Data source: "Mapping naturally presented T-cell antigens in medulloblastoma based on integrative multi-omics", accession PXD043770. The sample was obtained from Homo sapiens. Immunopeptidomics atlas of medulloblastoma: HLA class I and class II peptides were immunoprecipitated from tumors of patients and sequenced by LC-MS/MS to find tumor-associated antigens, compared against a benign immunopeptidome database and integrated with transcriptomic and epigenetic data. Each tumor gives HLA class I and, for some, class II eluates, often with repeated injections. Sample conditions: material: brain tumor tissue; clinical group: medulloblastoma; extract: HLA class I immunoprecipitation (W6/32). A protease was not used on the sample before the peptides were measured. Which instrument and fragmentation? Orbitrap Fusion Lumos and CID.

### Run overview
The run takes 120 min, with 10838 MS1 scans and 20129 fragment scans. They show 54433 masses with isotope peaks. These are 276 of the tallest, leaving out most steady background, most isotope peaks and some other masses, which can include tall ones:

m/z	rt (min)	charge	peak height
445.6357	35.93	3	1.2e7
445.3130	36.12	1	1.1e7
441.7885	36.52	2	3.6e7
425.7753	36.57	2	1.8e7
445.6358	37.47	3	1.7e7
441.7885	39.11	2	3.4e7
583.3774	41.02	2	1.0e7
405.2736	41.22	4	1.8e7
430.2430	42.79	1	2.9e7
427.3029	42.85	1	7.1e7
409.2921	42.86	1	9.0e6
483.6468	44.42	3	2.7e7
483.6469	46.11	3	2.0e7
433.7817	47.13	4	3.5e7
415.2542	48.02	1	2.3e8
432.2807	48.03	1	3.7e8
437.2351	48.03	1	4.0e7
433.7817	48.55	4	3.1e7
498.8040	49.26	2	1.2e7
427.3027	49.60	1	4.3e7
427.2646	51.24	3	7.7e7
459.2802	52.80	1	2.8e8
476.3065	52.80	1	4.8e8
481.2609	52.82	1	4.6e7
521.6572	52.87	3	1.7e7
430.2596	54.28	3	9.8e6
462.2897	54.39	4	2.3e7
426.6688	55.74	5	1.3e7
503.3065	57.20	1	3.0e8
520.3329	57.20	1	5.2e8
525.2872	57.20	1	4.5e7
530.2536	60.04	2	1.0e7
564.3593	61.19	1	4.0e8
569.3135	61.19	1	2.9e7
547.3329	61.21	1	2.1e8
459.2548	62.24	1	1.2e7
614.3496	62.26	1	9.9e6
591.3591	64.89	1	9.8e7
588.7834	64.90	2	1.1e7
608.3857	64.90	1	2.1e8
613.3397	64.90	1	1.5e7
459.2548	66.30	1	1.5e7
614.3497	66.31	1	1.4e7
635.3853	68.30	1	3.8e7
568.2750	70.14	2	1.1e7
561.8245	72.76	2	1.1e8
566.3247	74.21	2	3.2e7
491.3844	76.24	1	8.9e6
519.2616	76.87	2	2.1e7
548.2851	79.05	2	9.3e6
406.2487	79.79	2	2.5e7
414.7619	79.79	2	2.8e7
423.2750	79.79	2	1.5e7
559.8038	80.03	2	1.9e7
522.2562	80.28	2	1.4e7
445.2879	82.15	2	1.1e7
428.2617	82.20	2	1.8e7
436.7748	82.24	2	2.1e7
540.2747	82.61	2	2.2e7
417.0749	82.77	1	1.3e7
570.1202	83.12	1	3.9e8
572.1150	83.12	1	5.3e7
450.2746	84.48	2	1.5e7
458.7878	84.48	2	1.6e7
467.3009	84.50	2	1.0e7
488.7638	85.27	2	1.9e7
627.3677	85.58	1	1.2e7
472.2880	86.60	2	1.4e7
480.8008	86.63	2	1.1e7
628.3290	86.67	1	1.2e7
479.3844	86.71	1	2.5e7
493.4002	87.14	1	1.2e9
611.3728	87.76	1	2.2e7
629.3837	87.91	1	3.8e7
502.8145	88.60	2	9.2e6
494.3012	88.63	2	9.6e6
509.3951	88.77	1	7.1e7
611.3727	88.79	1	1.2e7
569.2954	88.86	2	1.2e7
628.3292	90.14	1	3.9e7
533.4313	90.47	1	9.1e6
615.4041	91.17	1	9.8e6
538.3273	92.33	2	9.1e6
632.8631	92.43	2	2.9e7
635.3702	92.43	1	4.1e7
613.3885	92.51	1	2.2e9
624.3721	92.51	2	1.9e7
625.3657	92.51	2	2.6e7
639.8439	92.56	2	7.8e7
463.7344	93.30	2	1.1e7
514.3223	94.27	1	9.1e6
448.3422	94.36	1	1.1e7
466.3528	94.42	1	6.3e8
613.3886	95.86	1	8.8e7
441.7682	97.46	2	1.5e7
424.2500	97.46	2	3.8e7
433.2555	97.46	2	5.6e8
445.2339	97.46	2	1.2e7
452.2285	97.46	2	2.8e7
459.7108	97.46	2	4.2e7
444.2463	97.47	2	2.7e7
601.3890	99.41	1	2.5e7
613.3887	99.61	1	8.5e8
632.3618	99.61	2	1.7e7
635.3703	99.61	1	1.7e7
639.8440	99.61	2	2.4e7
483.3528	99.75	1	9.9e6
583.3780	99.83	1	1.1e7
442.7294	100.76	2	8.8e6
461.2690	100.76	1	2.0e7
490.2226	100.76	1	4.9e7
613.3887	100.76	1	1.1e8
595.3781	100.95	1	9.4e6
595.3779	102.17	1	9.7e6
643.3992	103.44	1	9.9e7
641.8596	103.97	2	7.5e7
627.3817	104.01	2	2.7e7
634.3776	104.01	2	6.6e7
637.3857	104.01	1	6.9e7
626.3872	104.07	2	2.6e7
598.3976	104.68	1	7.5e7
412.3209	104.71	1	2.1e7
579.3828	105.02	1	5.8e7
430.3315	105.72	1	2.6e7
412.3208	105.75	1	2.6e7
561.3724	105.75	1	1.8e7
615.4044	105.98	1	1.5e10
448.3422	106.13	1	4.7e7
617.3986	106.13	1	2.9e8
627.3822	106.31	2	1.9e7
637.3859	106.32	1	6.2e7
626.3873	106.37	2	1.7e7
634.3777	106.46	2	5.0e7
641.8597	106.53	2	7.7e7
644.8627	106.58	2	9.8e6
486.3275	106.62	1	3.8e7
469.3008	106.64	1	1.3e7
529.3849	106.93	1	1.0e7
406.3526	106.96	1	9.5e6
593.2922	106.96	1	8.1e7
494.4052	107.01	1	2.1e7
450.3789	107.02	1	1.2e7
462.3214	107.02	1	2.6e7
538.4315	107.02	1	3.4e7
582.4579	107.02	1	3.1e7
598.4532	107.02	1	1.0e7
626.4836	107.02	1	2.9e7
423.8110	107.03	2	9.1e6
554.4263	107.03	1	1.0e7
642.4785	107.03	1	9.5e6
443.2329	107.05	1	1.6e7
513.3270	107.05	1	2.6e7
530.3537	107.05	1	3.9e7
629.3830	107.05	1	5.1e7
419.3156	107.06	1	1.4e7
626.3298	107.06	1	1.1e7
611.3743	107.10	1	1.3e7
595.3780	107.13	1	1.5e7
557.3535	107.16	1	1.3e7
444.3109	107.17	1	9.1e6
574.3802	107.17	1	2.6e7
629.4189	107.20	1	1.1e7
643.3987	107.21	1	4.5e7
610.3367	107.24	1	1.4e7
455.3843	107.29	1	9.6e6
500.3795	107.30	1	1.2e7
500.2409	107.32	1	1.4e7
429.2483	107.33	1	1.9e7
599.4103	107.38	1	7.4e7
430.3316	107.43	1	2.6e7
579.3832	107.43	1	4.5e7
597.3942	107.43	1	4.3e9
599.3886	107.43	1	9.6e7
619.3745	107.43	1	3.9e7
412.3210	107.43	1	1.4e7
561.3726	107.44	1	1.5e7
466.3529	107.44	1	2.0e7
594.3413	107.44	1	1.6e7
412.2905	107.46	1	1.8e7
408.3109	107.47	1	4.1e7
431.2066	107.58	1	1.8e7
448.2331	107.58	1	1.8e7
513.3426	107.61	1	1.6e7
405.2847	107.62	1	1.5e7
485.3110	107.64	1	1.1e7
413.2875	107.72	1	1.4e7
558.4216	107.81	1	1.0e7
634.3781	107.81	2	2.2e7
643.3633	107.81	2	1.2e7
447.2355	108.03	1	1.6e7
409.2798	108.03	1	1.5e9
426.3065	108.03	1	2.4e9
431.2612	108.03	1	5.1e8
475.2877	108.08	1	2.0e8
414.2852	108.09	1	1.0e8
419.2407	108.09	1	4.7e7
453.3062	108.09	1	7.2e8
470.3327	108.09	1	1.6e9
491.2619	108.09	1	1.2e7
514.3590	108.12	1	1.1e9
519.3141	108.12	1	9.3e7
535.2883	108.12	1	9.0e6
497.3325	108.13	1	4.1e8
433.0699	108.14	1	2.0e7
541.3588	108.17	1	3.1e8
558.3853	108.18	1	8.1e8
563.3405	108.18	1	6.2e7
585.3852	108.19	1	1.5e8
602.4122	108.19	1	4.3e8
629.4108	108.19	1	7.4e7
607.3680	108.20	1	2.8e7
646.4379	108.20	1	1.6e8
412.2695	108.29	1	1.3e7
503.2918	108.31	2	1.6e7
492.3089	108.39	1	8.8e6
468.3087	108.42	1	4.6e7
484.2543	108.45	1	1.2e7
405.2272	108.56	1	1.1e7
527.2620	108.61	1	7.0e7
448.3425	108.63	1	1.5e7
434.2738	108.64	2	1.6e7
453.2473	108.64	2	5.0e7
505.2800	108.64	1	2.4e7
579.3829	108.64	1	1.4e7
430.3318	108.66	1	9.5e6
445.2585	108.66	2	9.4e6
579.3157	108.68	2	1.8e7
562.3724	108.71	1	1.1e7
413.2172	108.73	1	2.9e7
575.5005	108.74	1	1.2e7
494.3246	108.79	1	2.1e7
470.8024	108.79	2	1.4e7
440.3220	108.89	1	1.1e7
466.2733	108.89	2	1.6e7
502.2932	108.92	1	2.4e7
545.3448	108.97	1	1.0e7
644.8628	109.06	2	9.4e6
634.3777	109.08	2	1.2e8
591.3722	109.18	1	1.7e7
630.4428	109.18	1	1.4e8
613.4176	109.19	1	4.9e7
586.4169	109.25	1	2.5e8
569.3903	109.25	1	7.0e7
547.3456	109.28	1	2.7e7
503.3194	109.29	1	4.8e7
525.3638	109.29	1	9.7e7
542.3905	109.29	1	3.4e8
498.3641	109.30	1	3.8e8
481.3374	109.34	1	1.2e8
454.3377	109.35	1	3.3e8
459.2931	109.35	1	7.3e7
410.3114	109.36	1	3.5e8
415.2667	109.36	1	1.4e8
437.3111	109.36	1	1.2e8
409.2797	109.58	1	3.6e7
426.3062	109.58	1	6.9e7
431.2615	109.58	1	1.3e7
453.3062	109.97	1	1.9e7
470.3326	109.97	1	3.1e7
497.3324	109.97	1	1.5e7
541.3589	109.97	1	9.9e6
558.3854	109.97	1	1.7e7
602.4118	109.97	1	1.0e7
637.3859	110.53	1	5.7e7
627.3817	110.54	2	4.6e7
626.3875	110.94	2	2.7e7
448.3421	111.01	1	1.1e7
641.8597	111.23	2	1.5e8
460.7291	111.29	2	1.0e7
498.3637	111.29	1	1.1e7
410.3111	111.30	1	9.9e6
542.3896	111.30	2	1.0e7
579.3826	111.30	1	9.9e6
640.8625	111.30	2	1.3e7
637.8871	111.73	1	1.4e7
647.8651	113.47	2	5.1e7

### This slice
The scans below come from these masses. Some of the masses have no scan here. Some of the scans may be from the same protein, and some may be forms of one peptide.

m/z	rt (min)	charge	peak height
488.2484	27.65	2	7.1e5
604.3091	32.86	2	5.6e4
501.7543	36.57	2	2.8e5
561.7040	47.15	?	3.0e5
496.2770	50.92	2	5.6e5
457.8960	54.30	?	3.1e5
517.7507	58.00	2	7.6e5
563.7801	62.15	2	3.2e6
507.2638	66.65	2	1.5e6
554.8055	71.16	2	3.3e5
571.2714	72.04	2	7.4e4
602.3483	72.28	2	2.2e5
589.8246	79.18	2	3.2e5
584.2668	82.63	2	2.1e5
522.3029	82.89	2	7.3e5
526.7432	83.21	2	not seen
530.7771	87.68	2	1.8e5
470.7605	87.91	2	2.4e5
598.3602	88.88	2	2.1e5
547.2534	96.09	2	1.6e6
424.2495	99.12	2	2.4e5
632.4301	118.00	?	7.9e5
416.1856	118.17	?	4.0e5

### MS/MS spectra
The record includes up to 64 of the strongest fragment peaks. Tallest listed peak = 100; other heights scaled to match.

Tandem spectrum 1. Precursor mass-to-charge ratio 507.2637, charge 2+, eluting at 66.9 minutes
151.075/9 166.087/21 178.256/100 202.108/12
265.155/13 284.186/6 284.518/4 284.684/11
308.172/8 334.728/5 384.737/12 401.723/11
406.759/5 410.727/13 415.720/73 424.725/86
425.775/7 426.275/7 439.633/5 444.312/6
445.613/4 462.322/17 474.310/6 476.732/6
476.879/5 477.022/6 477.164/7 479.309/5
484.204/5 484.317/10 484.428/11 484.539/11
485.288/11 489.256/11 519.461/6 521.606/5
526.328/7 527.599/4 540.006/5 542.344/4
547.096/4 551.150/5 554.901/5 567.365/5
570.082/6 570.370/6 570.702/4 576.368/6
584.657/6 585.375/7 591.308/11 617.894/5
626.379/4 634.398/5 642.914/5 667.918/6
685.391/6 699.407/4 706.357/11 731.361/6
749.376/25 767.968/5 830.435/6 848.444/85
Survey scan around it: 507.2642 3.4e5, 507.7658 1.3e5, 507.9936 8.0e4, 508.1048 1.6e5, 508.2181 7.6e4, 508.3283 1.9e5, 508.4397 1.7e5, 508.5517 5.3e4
Putative peptide: GHIPWGTVF
Match probability: 99%
Protein: Hairy/enhancer-of-split related with YRPW motif protein 1 (HEY1, Q9Y5J3)
Peak identities:
| m/z | ion |
|---|---|
| 166.087 | y1 |
| 265.155 | y2 |
| 308.172 | b3 |
| 415.720 | b8-H2O++ |
| 424.725 | b8++ |
| 591.308 | b5 |
| 706.357 | y6 |
| 731.361 | b7-H2O |
| 749.376 | b7 |
| 830.435 | b8-H2O |
| 848.444 | b8 |

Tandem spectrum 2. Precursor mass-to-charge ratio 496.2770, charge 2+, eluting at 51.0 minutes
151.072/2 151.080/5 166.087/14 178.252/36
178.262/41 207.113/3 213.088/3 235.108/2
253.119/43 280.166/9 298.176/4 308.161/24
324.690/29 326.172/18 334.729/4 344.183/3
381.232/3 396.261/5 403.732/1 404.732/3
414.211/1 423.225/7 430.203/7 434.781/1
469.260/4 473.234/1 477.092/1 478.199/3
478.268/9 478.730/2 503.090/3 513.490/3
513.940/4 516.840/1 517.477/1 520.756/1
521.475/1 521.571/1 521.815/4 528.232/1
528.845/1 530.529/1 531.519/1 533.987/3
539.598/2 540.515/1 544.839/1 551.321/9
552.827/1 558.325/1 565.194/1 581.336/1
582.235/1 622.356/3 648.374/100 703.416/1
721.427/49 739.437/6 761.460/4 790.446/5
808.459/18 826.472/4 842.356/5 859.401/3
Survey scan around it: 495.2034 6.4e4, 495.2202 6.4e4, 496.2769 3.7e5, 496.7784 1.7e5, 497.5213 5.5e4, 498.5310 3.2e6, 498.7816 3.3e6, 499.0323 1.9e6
Putative peptide: ETIPKAVSF
Match probability: 99%
Protein: HEAT repeat-containing protein 1 (HEATR1, Q9H583)
Peak identities:
| m/z | ion |
|---|---|
| 166.087 | y1 |
| 213.088 | b2-H2O |
| 235.108 | y2-H2O |
| 253.119 | y2 |
| 324.690 | y6++ |
| 326.172 | b3-H2O |
| 344.183 | b3 |
| 381.232 | y7++ |
| 396.261 | int(PKAV) |
| 404.732 | b8-H2O++ |
| 423.225 | y4 |
| 551.321 | y5 |
| 622.356 | b6-H2O |
| 648.374 | y6 |
| 721.427 | b7-H2O |
| 739.437 | b7 |
| 761.460 | y7 |
| 808.459 | b8-H2O |
| 826.472 | b8 |

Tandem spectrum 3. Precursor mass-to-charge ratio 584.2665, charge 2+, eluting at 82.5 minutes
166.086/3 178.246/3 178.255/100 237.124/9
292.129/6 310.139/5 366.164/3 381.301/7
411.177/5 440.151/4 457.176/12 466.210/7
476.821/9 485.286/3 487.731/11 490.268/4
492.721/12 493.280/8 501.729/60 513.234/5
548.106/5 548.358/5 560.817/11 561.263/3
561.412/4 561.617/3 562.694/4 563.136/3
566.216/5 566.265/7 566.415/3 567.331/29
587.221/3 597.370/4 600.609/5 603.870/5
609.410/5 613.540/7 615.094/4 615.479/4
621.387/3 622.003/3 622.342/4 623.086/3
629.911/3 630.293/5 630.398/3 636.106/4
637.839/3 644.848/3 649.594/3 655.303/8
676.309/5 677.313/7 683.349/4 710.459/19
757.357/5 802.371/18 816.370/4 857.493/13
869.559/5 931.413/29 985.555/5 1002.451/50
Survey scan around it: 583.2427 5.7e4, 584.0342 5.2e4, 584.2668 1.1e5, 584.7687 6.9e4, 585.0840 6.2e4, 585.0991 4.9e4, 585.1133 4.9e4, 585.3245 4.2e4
Putative peptide: SHWPFFEAF
Match probability: 99%
Protein: DENN domain-containing protein 4C (DENND4C, Q5VZ89)
Peak identities:
| m/z | ion |
|---|---|
| 166.086 | y1 |
| 237.124 | y2 |
| 366.164 | y3 |
| 411.177 | b3 |
| 466.210 | b7++ |
| 492.721 | b8-H2O++ |
| 501.729 | b8++ |
| 513.234 | y4 |
| 655.303 | b5 |
| 757.357 | y6 |
| 802.371 | b6 |
| 931.413 | b7 |
| 1002.451 | b8 |

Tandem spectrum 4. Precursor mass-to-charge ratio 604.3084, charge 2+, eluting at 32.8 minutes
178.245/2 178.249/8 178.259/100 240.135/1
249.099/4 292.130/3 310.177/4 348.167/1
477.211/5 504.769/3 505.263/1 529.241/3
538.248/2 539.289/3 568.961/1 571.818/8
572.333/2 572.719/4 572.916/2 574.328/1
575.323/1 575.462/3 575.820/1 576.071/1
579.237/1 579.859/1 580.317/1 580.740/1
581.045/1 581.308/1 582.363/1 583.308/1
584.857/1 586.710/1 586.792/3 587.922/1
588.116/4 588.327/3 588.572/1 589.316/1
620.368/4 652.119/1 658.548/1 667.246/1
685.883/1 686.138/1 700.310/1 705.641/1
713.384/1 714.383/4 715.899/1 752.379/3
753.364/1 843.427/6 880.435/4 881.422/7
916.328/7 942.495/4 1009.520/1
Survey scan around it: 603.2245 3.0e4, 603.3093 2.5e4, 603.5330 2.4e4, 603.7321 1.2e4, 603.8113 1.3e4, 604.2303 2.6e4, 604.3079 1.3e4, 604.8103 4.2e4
Putative peptide: QHVELYQKY
Match probability: 99%
Protein: Transforming growth factor beta-1 proprotein (TGFB1, P01137)
Peak identities:
| m/z | ion |
|---|---|
| 249.099 | b2-NH3 |
| 310.177 | y2 |
| 348.167 | b3-NH3 |
| 477.211 | b4-NH3 |
| 504.769 | b8-H2O++ |
| 505.263 | b8-NH3++ |
| 589.316 | b5-H2O |
| 714.383 | y5 |
| 752.379 | b6-H2O |
| 753.364 | b6-NH3 |
| 843.427 | y6 |
| 880.435 | b7-H2O |
| 881.422 | b7-NH3 |
| 942.495 | y7 |
| 1009.520 | b8-NH3 |

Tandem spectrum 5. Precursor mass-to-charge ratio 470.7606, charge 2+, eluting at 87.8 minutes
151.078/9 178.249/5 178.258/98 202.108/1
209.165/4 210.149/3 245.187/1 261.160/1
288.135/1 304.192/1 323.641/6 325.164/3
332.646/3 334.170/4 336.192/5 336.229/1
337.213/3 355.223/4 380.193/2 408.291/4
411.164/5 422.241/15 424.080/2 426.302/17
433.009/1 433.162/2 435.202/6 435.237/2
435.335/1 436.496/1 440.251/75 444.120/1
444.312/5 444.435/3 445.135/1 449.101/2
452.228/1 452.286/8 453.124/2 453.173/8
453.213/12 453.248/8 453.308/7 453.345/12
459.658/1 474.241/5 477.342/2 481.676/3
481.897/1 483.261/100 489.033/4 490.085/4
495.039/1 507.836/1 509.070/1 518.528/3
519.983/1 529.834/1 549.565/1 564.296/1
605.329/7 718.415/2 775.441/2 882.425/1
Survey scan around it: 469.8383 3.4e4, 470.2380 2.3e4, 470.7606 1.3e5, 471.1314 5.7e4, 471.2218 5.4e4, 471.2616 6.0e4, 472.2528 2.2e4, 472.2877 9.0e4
Putative peptide: ATVSVFLGF
Match probability: 95%
Protein: Solute carrier family 13 member 4 (SLC13A4, Q9UKG4)
Peak identities:
| m/z | ion |
|---|---|
| 336.192 | y3 |
| 440.251 | b5-H2O |
| 483.261 | y4 |
| 605.329 | b6 |
| 718.415 | b7 |
| 775.441 | b8 |

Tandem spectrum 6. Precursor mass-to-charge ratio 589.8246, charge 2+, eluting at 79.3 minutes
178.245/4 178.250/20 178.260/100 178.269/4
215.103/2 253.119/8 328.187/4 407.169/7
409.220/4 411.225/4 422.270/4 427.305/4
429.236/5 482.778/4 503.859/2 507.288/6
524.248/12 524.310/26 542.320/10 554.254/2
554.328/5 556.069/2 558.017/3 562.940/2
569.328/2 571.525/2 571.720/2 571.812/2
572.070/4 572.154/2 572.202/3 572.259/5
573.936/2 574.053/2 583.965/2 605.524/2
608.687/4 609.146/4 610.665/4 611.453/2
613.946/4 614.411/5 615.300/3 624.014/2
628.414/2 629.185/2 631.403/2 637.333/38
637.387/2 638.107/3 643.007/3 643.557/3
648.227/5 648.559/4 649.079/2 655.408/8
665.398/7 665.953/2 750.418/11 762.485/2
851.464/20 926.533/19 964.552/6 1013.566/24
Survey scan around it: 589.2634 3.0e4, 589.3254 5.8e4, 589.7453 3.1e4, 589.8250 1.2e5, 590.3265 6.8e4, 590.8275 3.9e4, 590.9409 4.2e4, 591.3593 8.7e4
Putative peptide: DVITIIDRSF
Match probability: 99%
Protein: Proliferation marker protein Ki-67 (MKI67, P46013)
Peak identities:
| m/z | ion |
|---|---|
| 215.103 | b2 |
| 253.119 | y2 |
| 328.187 | b3 |
| 409.220 | y3 |
| 411.225 | b4-H2O |
| 429.236 | b4 |
| 482.778 | y8++ |
| 507.288 | b9++ |
| 524.248 | y4 |
| 524.310 | b5-H2O |
| 542.320 | b5 |
| 637.333 | y5 |
| 655.408 | b6 |
| 750.418 | y6 |
| 851.464 | y7 |
| 926.533 | b8 |
| 964.552 | y8 |
| 1013.566 | b9 |

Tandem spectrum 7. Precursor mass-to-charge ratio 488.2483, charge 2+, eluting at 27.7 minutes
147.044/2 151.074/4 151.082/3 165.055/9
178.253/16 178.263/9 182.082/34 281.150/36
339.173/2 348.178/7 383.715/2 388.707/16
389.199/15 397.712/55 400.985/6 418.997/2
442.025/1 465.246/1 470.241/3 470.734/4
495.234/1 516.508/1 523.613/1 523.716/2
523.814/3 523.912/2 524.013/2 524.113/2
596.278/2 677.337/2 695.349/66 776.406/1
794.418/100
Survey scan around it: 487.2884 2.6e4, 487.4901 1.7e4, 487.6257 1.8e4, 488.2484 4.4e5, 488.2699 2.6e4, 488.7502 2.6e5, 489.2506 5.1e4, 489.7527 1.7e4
Putative peptide: THAANTVVY
Match probability: 99%
Protein: WD repeat-containing protein 82 (WDR82, Q6UXN9)
Peak identities:
| m/z | ion |
|---|---|
| 182.082 | y1 |
| 281.150 | y2 |
| 339.173 | b7-H2O++ |
| 348.178 | b7++ |
| 388.707 | b8-H2O++ |
| 389.199 | b8-NH3++ |
| 397.712 | b8++ |
| 495.234 | b5 |
| 596.278 | b6 |
| 677.337 | b7-H2O |
| 695.349 | b7 |
| 776.406 | b8-H2O |
| 794.418 | b8 |

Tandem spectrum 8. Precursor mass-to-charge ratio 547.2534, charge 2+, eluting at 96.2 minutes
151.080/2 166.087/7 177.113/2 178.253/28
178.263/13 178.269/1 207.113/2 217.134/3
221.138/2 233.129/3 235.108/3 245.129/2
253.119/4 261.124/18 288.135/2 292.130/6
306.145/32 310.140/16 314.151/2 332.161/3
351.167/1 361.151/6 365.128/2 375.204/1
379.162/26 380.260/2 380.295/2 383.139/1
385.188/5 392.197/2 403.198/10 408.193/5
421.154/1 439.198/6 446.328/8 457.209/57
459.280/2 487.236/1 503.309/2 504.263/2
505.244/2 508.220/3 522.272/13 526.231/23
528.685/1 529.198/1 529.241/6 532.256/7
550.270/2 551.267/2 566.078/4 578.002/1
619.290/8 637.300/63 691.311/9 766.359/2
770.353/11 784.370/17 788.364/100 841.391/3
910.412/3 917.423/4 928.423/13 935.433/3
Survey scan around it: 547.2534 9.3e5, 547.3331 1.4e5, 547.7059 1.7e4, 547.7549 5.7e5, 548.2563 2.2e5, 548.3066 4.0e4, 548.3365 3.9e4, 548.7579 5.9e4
Putative peptide: SAFPFSFGSF
Match probability: 99%
Protein: Hairy/enhancer-of-split related with YRPW motif protein 1 (HEY1, Q9Y5J3)
Peak identities:
| m/z | ion |
|---|---|
| 166.087 | y1 |
| 217.134 | int(FP-CO) |
| 235.108 | y2-H2O |
| 245.129 | int(FP) |
| 253.119 | y2 |
| 288.135 | b3-H2O |
| 292.130 | y3-H2O |
| 306.145 | b3 |
| 310.140 | y3 |
| 314.151 | int(PFS-H2O) |
| 332.161 | int(PFS) |
| 375.204 | a4 |
| 379.162 | int(SFGS) |
| 385.188 | b4-H2O |
| 392.197 | int(FPF) |
| 403.198 | b4 |
| 439.198 | y4-H2O |
| 457.209 | y4 |
| 522.272 | a5 |
| 526.231 | y5-H2O |
| 532.256 | b5-H2O |
| 550.270 | b5 |
| 619.290 | b6-H2O |
| 637.300 | b6 |
| 691.311 | y6 |
| 766.359 | b7-H2O |
| 770.353 | y7-H2O |
| 784.370 | b7 |
| 788.364 | y7 |
| 841.391 | b8 |
| 910.412 | b9-H2O |
| 917.423 | y8-H2O |
| 928.423 | b9 |
| 935.433 | y8 |

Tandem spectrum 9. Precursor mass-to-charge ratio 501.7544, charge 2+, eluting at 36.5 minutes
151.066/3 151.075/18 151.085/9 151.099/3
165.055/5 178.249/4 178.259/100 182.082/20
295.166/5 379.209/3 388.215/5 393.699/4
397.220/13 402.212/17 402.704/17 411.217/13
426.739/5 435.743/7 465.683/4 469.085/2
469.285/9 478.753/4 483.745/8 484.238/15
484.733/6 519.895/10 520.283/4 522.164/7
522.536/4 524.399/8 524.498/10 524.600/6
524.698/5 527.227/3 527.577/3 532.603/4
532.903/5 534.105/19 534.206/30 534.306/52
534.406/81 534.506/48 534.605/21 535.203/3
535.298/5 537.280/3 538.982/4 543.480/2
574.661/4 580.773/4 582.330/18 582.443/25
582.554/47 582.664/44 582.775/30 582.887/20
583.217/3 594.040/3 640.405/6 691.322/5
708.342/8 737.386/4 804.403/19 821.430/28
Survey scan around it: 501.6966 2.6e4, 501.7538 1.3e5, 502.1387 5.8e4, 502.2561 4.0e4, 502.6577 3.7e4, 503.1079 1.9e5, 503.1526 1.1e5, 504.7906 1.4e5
Putative peptide: QHIGTGNLY
Match probability: 99%
Protein: Forkhead box protein J3 (FOXJ3, Q9UPW0)
Peak identities:
| m/z | ion |
|---|---|
| 182.082 | y1 |
| 295.166 | y2 |
| 379.209 | b3 |
| 402.212 | b8-H2O++ |
| 402.704 | b8-NH3++ |
| 411.217 | b8++ |
| 537.280 | b5 |
| 691.322 | b7-NH3 |
| 708.342 | b7 |
| 737.386 | y7 |
| 804.403 | b8-NH3 |
| 821.430 | b8 |

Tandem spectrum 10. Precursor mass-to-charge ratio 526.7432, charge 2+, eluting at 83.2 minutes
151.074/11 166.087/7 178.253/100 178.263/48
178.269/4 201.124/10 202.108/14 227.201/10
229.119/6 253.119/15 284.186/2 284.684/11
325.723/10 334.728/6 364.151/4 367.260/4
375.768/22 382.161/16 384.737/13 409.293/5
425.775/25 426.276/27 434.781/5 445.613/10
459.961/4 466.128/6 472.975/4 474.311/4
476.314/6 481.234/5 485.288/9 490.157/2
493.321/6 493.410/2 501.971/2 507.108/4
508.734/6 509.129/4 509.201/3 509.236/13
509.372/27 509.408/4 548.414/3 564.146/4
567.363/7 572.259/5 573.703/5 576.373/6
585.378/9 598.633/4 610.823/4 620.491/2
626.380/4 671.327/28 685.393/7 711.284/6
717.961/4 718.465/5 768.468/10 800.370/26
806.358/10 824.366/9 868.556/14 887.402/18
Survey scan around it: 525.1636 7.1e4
Putative peptide: DIIDDVESF
Match probability: 99%
Protein: Phosphoribosyl pyrophosphate synthase-associated protein 1 (PRPSAP1, Q14558)
Peak identities:
| m/z | ion |
|---|---|
| 166.087 | y1 |
| 201.124 | a2 |
| 229.119 | b2 |
| 253.119 | y2 |
| 364.151 | y3-H2O |
| 382.161 | y3 |
| 481.234 | y4 |
| 572.259 | b5 |
| 671.327 | b6 |
| 711.284 | y6 |
| 800.370 | b7 |
| 806.358 | y7-H2O |
| 824.366 | y7 |
| 887.402 | b8 |

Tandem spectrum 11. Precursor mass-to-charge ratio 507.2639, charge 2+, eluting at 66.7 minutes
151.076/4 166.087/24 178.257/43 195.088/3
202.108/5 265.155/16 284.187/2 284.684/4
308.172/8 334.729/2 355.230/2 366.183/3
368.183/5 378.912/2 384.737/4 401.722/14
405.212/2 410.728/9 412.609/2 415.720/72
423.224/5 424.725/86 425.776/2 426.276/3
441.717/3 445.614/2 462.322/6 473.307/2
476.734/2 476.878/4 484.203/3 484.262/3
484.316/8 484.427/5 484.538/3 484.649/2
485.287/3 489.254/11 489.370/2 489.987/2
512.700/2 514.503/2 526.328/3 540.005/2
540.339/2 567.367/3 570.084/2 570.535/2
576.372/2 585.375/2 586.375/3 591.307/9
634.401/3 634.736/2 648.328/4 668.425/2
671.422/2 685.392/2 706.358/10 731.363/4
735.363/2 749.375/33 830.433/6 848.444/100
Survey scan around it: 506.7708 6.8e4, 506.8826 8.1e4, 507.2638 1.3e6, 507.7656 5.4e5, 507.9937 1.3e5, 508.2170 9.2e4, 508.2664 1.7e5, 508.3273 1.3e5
The same precursor as scan 1 and at about the same time. The peaks in common include scan 1's b3, b5, b7, b8, b8++, y1, y2 and y6.
Putative peptide: GHIPWGTVF
Match probability: 99%
Protein: Hairy/enhancer-of-split related with YRPW motif protein 1 (HEY1, Q9Y5J3)
Peak identities:
| m/z | ion |
|---|---|
| 166.087 | y1 |
| 195.088 | b2 |
| 265.155 | y2 |
| 308.172 | b3 |
| 366.183 | b7-H2O++ |
| 405.212 | y4-H2O |
| 415.720 | b8-H2O++ |
| 423.224 | y4 |
| 424.725 | b8++ |
| 591.307 | b5 |
| 648.328 | b6 |
| 706.358 | y6 |
| 731.363 | b7-H2O |
| 749.375 | b7 |
| 830.433 | b8-H2O |
| 848.444 | b8 |

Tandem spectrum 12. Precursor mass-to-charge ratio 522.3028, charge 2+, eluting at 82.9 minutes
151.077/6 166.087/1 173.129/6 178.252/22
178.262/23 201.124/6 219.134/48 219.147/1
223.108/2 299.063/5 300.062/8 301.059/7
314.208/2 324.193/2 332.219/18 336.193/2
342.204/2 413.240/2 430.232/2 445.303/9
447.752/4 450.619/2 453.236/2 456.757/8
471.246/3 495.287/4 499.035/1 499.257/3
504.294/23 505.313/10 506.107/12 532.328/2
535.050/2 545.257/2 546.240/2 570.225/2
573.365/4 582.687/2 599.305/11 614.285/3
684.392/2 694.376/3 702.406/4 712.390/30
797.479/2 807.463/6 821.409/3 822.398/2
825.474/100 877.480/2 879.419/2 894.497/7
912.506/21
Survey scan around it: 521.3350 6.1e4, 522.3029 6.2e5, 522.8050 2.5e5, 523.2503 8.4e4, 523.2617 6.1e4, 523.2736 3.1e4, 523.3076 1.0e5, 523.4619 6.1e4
Putative peptide: EVIEQIISL
Match probability: 99%
Protein: Bromodomain and WD repeat-containing protein 1 (BRWD1, Q9NSI6)
Peak identities:
| m/z | ion |
|---|---|
| 201.124 | a2 |
| 219.134 | y2 |
| 314.208 | a3 |
| 324.193 | b3-H2O |
| 332.219 | y3 |
| 342.204 | b3 |
| 445.303 | y4 |
| 453.236 | b4-H2O |
| 471.246 | b4 |
| 573.365 | y5 |
| 599.305 | b5 |
| 684.392 | y6-H2O |
| 694.376 | b6-H2O |
| 702.406 | y6 |
| 712.390 | b6 |
| 797.479 | y7-H2O |
| 807.463 | b7-H2O |
| 825.474 | b7 |
| 894.497 | b8-H2O |
| 912.506 | b8 |

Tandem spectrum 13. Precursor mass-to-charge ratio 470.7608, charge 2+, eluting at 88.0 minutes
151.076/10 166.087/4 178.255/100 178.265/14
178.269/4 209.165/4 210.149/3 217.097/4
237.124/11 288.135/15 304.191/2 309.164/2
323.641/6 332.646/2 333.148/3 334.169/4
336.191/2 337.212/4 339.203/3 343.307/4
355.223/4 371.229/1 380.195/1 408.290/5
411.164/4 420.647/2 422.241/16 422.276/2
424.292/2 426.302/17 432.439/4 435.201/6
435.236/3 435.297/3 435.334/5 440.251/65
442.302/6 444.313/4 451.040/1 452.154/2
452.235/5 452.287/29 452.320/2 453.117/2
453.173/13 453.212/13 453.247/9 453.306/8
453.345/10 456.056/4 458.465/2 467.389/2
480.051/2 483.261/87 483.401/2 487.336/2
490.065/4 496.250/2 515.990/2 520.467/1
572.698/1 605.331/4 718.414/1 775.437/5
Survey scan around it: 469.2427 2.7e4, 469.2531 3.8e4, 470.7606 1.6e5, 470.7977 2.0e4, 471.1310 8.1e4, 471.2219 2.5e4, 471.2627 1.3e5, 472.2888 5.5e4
Same precursor as scan 5 and at about the same time. The peaks in common include that scan's b6, b7, b8, y3 and y4.
Putative peptide: ATVSVFLGF
Match probability: 70%
Other candidates: SGLLSFVAF (confidence 15%)
Another sequence also explains some of the peaks.
Protein: Solute carrier family 13 member 4 (SLC13A4, Q9UKG4), if the peptide is right
Peak identities, assuming the first:
| m/z | ion |
|---|---|
| 166.087 | y1 |
| 336.191 | y3 |
| 440.251 | b5-H2O |
| 483.261 | y4 |
| 605.331 | b6 |
| 718.414 | b7 |
| 775.437 | b8 |

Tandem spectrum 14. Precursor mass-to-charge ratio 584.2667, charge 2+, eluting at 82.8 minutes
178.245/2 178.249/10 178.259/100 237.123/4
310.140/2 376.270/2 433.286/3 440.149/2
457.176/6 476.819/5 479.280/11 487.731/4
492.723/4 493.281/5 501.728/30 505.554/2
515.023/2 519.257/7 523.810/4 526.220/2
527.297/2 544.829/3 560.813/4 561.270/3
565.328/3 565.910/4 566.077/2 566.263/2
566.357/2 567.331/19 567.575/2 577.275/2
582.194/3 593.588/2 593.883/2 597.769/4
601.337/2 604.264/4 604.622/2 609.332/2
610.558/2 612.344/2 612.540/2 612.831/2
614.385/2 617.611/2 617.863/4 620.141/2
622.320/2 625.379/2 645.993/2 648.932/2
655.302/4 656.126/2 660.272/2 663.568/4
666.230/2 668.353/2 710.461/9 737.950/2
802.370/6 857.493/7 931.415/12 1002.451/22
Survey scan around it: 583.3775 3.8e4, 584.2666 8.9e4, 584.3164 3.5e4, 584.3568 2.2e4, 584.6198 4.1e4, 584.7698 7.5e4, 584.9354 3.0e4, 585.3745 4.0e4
The same precursor as scan 3 and at about the same time. The peaks in common include that scan's b5, b6, b7, b8, b8++ and y2.
Putative peptide: SHWPFFEAF
Match probability: 99%
Protein: DENN domain-containing protein 4C (DENND4C, Q5VZ89)
Peak identities:
| m/z | ion |
|---|---|
| 237.123 | y2 |
| 492.723 | b8-H2O++ |
| 501.728 | b8++ |
| 655.302 | b5 |
| 802.370 | b6 |
| 931.415 | b7 |
| 1002.451 | b8 |

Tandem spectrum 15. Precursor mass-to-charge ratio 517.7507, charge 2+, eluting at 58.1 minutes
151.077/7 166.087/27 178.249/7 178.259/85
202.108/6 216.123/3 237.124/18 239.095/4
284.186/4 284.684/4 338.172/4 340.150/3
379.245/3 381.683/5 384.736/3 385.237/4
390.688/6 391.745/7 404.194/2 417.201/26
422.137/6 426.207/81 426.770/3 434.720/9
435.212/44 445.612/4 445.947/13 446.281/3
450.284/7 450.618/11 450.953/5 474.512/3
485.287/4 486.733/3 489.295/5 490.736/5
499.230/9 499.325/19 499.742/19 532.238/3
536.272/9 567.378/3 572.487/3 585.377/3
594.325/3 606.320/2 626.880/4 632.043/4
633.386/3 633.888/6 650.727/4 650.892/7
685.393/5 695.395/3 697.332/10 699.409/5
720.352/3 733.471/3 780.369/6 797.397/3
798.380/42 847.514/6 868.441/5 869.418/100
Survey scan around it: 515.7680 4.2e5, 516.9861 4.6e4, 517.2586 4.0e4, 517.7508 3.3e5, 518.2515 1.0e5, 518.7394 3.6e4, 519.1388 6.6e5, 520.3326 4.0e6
Putative peptide: VHFDPTTAF
Match probability: 95%
Protein: Agrin (AGRN, O00468)
Peak identities:
| m/z | ion |
|---|---|
| 166.087 | y1 |
| 237.124 | y2 |
| 338.172 | y3 |
| 390.688 | b7-H2O++ |
| 426.207 | b8-H2O++ |
| 435.212 | b8++ |
| 499.230 | b4 |
| 536.272 | y5 |
| 697.332 | b6 |
| 780.369 | b7-H2O |
| 798.380 | b7 |
| 869.418 | b8 |

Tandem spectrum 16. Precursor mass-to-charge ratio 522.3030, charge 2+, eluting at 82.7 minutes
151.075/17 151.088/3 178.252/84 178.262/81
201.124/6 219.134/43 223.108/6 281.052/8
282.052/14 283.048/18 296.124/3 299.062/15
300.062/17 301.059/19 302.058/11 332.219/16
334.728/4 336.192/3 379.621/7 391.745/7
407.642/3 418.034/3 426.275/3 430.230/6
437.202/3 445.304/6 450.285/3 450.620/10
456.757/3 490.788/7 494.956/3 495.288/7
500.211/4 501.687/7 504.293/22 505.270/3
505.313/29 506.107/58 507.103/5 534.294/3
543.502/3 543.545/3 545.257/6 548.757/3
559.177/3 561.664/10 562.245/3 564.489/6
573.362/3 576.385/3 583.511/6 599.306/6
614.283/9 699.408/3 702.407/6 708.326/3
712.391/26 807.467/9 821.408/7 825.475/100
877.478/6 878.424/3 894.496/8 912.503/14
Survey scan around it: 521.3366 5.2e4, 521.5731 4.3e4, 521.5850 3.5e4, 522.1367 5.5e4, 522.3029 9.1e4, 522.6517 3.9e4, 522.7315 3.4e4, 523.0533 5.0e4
The same precursor as scan 12 and at about the same time. The peaks in common include scan 12's b6, b7, b8, y2, y3, y4, y5 and y6.
Putative peptide: EVIEQIISL
Match probability: 90%
Other candidates: EDLIQLLSI (confidence 5%)
Another sequence also explains some of the peaks.
Protein: Bromodomain and WD repeat-containing protein 1 (BRWD1, Q9NSI6)
Peak identities, assuming the first:
| m/z | ion |
|---|---|
| 201.124 | a2 |
| 219.134 | y2 |
| 332.219 | y3 |
| 445.304 | y4 |
| 573.362 | y5 |
| 599.306 | b5 |
| 702.407 | y6 |
| 712.391 | b6 |
| 807.467 | b7-H2O |
| 825.475 | b7 |
| 894.496 | b8-H2O |
| 912.503 | b8 |

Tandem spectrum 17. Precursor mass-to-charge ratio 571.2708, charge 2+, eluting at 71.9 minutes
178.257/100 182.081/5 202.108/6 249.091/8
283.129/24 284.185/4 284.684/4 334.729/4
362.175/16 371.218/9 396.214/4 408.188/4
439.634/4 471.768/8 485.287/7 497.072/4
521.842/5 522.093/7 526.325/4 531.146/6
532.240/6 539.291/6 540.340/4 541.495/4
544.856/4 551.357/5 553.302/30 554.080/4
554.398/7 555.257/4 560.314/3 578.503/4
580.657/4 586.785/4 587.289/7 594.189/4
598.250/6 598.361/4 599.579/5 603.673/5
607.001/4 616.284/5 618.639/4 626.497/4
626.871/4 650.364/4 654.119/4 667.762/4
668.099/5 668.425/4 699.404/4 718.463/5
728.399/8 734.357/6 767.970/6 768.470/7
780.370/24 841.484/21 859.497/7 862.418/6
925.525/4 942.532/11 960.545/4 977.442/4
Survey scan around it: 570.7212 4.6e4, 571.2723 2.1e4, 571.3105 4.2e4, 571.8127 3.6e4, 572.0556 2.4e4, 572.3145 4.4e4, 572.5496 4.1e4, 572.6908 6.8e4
Putative peptide: M[Oxidation]TIPQFQNF
Match probability: 90%
Protein: COMM domain-containing protein 6 (COMMD6, Q7Z4G1)
Peak identities:
| m/z | ion |
|---|---|
| 249.091 | b2 |
| 362.175 | b3 |
| 408.188 | y3 |
| 555.257 | y4 |
| 587.289 | b5 |
| 734.357 | b6 |
| 780.370 | y6 |
| 862.418 | b7 |

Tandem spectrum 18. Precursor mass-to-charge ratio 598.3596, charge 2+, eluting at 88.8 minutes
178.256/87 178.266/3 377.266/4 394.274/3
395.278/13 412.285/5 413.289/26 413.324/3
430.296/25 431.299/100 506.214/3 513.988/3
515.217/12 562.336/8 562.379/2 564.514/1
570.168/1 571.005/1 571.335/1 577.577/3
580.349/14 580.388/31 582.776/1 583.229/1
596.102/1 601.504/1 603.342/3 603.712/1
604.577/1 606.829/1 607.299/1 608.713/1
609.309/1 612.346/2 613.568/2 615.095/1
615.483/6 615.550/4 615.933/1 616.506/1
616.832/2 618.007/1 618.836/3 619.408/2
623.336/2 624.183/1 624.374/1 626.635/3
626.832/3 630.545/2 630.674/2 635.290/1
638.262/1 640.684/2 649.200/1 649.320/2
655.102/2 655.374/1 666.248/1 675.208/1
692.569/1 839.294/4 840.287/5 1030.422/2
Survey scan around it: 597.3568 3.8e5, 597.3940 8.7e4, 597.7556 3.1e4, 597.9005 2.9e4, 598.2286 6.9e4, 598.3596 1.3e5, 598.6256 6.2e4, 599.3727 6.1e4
Putative peptide: no reliable match

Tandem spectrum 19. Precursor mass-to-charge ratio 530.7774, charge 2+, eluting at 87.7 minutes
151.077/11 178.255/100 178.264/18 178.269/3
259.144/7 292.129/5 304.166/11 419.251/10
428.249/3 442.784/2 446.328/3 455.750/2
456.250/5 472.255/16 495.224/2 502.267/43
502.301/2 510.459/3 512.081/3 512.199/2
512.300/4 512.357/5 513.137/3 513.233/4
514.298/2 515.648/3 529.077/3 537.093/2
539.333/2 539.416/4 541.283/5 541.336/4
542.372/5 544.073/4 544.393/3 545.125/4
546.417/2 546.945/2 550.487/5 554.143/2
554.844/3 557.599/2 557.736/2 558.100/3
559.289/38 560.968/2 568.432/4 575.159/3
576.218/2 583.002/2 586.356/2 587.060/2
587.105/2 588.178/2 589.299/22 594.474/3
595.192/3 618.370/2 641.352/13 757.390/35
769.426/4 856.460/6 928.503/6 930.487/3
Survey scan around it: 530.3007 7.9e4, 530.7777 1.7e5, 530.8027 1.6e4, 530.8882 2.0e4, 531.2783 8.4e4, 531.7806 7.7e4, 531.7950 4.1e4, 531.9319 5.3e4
Putative peptide: GVFPASPLSW
Match probability: 99%
Protein: Palmitoyl thioesterase CPT1C (CPT1C, Q8TCG5)
Peak identities:
| m/z | ion |
|---|---|
| 292.129 | y2 |
| 304.166 | b3 |
| 472.255 | b5 |
| 502.267 | y4 |
| 541.283 | b6-H2O |
| 559.289 | b6 |
| 589.299 | y5 |
| 757.390 | y7 |
| 769.426 | b8 |
| 856.460 | b9 |

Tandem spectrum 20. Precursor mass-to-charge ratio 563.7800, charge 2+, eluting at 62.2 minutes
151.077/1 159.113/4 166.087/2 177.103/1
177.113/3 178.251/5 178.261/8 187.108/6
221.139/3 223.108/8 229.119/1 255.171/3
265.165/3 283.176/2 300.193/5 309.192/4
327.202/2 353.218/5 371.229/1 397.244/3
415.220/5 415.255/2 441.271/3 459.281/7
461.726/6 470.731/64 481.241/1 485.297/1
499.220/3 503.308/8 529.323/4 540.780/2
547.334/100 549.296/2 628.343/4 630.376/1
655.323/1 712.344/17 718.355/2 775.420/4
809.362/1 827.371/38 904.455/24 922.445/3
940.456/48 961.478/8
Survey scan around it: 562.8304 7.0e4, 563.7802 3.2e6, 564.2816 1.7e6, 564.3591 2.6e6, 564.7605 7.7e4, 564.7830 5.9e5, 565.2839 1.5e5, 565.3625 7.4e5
Putative peptide: SVIDGRFEGF
Match probability: 99%
Protein: Disintegrin and metalloproteinase domain-containing protein 10 (ADAM10, O14672)
Peak identities:
| m/z | ion |
|---|---|
| 159.113 | a2 |
| 166.087 | y1 |
| 187.108 | b2 |
| 223.108 | y2 |
| 229.119 | int(ID) |
| 300.193 | b3 |
| 415.220 | b4 |
| 461.726 | y8-H2O++ |
| 470.731 | y8++ |
| 481.241 | b9++ |
| 499.220 | y4 |
| 628.343 | b6 |
| 655.323 | y5 |
| 712.344 | y6 |
| 809.362 | y7-H2O |
| 827.371 | y7 |
| 904.455 | b8 |
| 922.445 | y8-H2O |
| 940.456 | y8 |
| 961.478 | b9 |

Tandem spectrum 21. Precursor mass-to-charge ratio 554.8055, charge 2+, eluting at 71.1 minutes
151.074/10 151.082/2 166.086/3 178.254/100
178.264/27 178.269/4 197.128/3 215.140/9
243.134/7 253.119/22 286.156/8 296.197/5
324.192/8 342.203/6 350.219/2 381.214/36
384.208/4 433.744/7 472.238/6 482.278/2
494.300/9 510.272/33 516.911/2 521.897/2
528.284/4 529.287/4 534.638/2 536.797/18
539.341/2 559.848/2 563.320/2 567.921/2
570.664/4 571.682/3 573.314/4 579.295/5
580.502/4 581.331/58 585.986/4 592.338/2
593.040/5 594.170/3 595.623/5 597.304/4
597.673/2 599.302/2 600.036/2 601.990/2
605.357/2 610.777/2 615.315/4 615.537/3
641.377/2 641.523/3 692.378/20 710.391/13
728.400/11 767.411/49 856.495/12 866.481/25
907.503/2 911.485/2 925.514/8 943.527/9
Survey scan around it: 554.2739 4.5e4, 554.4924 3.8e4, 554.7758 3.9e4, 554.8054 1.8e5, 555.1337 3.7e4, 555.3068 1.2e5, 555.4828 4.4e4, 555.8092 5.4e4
Putative peptide: EIVWSIKSF
Match probability: 99%
Protein: AP-1 complex subunit mu-1 (AP1M1, Q9BXS5)
Peak identities:
| m/z | ion |
|---|---|
| 166.086 | y1 |
| 215.140 | a2 |
| 243.134 | b2 |
| 253.119 | y2 |
| 286.156 | int(VW) |
| 324.192 | b3-H2O |
| 342.203 | b3 |
| 381.214 | y3 |
| 384.208 | y6++ |
| 433.744 | y7++ |
| 494.300 | y4 |
| 510.272 | b4-H2O |
| 528.284 | b4 |
| 563.320 | y5-H2O |
| 581.331 | y5 |
| 597.304 | b5-H2O |
| 615.315 | b5 |
| 710.391 | b6-H2O |
| 728.400 | b6 |
| 767.411 | y6 |
| 856.495 | b7 |
| 866.481 | y7 |
| 925.514 | b8-H2O |
| 943.527 | b8 |

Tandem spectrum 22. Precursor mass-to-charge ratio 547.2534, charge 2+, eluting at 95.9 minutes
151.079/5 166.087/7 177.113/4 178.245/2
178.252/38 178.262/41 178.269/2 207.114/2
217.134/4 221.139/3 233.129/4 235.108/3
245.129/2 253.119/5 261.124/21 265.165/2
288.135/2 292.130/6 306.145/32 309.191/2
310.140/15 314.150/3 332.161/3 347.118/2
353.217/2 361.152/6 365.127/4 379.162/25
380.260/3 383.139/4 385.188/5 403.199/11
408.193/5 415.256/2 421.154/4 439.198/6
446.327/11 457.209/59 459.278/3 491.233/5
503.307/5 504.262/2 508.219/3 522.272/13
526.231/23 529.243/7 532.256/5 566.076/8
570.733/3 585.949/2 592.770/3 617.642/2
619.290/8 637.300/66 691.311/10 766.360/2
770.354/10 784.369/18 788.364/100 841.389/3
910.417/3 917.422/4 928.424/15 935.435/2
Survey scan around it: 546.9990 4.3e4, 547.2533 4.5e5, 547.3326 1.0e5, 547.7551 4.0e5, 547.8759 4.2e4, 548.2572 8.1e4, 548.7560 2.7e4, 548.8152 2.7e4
The same precursor as scan 8 and at about the same time. The peaks in common include that scan's b9, y1, y2, y3, y4, y6, y7 and y8.
Putative peptide: SAFPFSFGSF
Match probability: 99%
Protein: Hairy/enhancer-of-split related with YRPW motif protein 1 (HEY1, Q9Y5J3)
Peak identities:
| m/z | ion |
|---|---|
| 166.087 | y1 |
| 217.134 | int(FP-CO) |
| 235.108 | y2-H2O |
| 245.129 | int(FP) |
| 253.119 | y2 |
| 288.135 | b3-H2O |
| 292.130 | y3-H2O |
| 306.145 | b3 |
| 310.140 | y3 |
| 314.150 | int(PFS-H2O) |
| 332.161 | int(PFS) |
| 379.162 | int(SFGS) |
| 385.188 | b4-H2O |
| 403.199 | b4 |
| 439.198 | y4-H2O |
| 457.209 | y4 |
| 526.231 | y5-H2O |
| 532.256 | b5-H2O |
| 619.290 | b6-H2O |
| 637.300 | b6 |
| 691.311 | y6 |
| 766.360 | b7-H2O |
| 770.354 | y7-H2O |
| 784.369 | b7 |
| 788.364 | y7 |
| 841.389 | b8 |
| 910.417 | b9-H2O |
| 917.422 | y8-H2O |
| 928.424 | b9 |
| 935.435 | y8 |

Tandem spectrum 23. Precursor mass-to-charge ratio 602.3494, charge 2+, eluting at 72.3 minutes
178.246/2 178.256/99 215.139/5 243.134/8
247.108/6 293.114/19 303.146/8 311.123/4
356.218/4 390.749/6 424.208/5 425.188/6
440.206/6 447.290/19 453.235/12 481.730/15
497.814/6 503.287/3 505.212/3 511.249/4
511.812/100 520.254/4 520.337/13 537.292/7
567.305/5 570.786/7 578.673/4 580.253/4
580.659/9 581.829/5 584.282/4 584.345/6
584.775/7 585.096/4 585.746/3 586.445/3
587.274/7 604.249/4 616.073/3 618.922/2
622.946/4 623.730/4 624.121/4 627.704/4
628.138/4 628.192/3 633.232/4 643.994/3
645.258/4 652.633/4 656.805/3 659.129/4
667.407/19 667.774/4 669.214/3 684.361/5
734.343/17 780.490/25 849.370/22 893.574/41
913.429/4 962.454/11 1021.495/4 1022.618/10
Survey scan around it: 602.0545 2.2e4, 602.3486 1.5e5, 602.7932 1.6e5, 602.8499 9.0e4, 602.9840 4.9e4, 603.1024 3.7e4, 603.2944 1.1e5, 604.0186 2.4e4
Putative peptide: RHLLFLLEY
Match probability: 99%
Protein: Mediator of RNA polymerase II transcription subunit 16 (MED16, Q9Y2X0)
Peak identities:
| m/z | ion |
|---|---|
| 293.114 | y2-H2O |
| 311.123 | y2 |
| 390.749 | b6++ |
| 424.208 | y3 |
| 447.290 | b7++ |
| 503.287 | int(FLLE) |
| 511.812 | b8++ |
| 520.337 | b4 |
| 537.292 | y4 |
| 667.407 | b5 |
| 684.361 | y5 |
| 780.490 | b6 |
| 893.574 | b7 |
| 1022.618 | b8 |
Probably mixed in: EIIDFFHHF (2+, m/z 602.79): b2 243.134, y2 303.146, b3 356.218, y3 440.206, y4 587.274, y5 734.343, y6 849.370, y7 962.454

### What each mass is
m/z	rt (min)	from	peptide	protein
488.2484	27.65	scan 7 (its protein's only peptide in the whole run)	THAANTVVY	WDR82 (rests on one peptide)
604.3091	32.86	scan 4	QHVELYQKY	TGFB1
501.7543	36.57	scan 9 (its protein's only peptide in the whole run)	QHIGTGNLY	FOXJ3 (rests on one peptide)
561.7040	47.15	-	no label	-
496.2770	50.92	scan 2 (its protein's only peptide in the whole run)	ETIPKAVSF	HEATR1 (rests on one peptide)
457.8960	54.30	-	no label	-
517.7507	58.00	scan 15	VHFDPTTAF	AGRN
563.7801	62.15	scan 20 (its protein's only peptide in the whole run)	SVIDGRFEGF	ADAM10 (rests on one peptide)
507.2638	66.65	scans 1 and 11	GHIPWGTVF	HEY1
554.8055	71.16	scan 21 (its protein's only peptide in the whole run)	EIVWSIKSF	AP1M1 (rests on one peptide)
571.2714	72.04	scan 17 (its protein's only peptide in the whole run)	M[Oxidation]TIPQFQNF	COMMD6 (rests on one peptide)
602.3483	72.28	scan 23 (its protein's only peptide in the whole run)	RHLLFLLEY	MED16 (rests on one peptide)
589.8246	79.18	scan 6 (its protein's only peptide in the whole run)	DVITIIDRSF	MKI67 (rests on one peptide)
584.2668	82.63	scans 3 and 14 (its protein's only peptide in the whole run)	SHWPFFEAF	DENND4C (rests on one peptide)
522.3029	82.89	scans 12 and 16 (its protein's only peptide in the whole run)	EVIEQIISL	BRWD1 (rests on one peptide)
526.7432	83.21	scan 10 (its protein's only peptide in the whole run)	DIIDDVESF	PRPSAP1 (rests on one peptide)
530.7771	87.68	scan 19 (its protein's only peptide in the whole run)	GVFPASPLSW	CPT1C (rests on one peptide)
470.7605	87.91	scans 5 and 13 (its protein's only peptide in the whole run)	ATVSVFLGF	SLC13A4 (rests on one peptide)
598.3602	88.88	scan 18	no label	-
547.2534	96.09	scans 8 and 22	SAFPFSFGSF	HEY1
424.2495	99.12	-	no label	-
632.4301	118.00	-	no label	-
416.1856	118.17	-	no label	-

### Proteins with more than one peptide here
- Scans 1, 8, 11 and 22: 2 peptides of Hairy/enhancer-of-split related with YRPW motif protein 1 (HEY1, Q9Y5J3). These scans cover residues 176-184 and 262-271 of its 304 residues.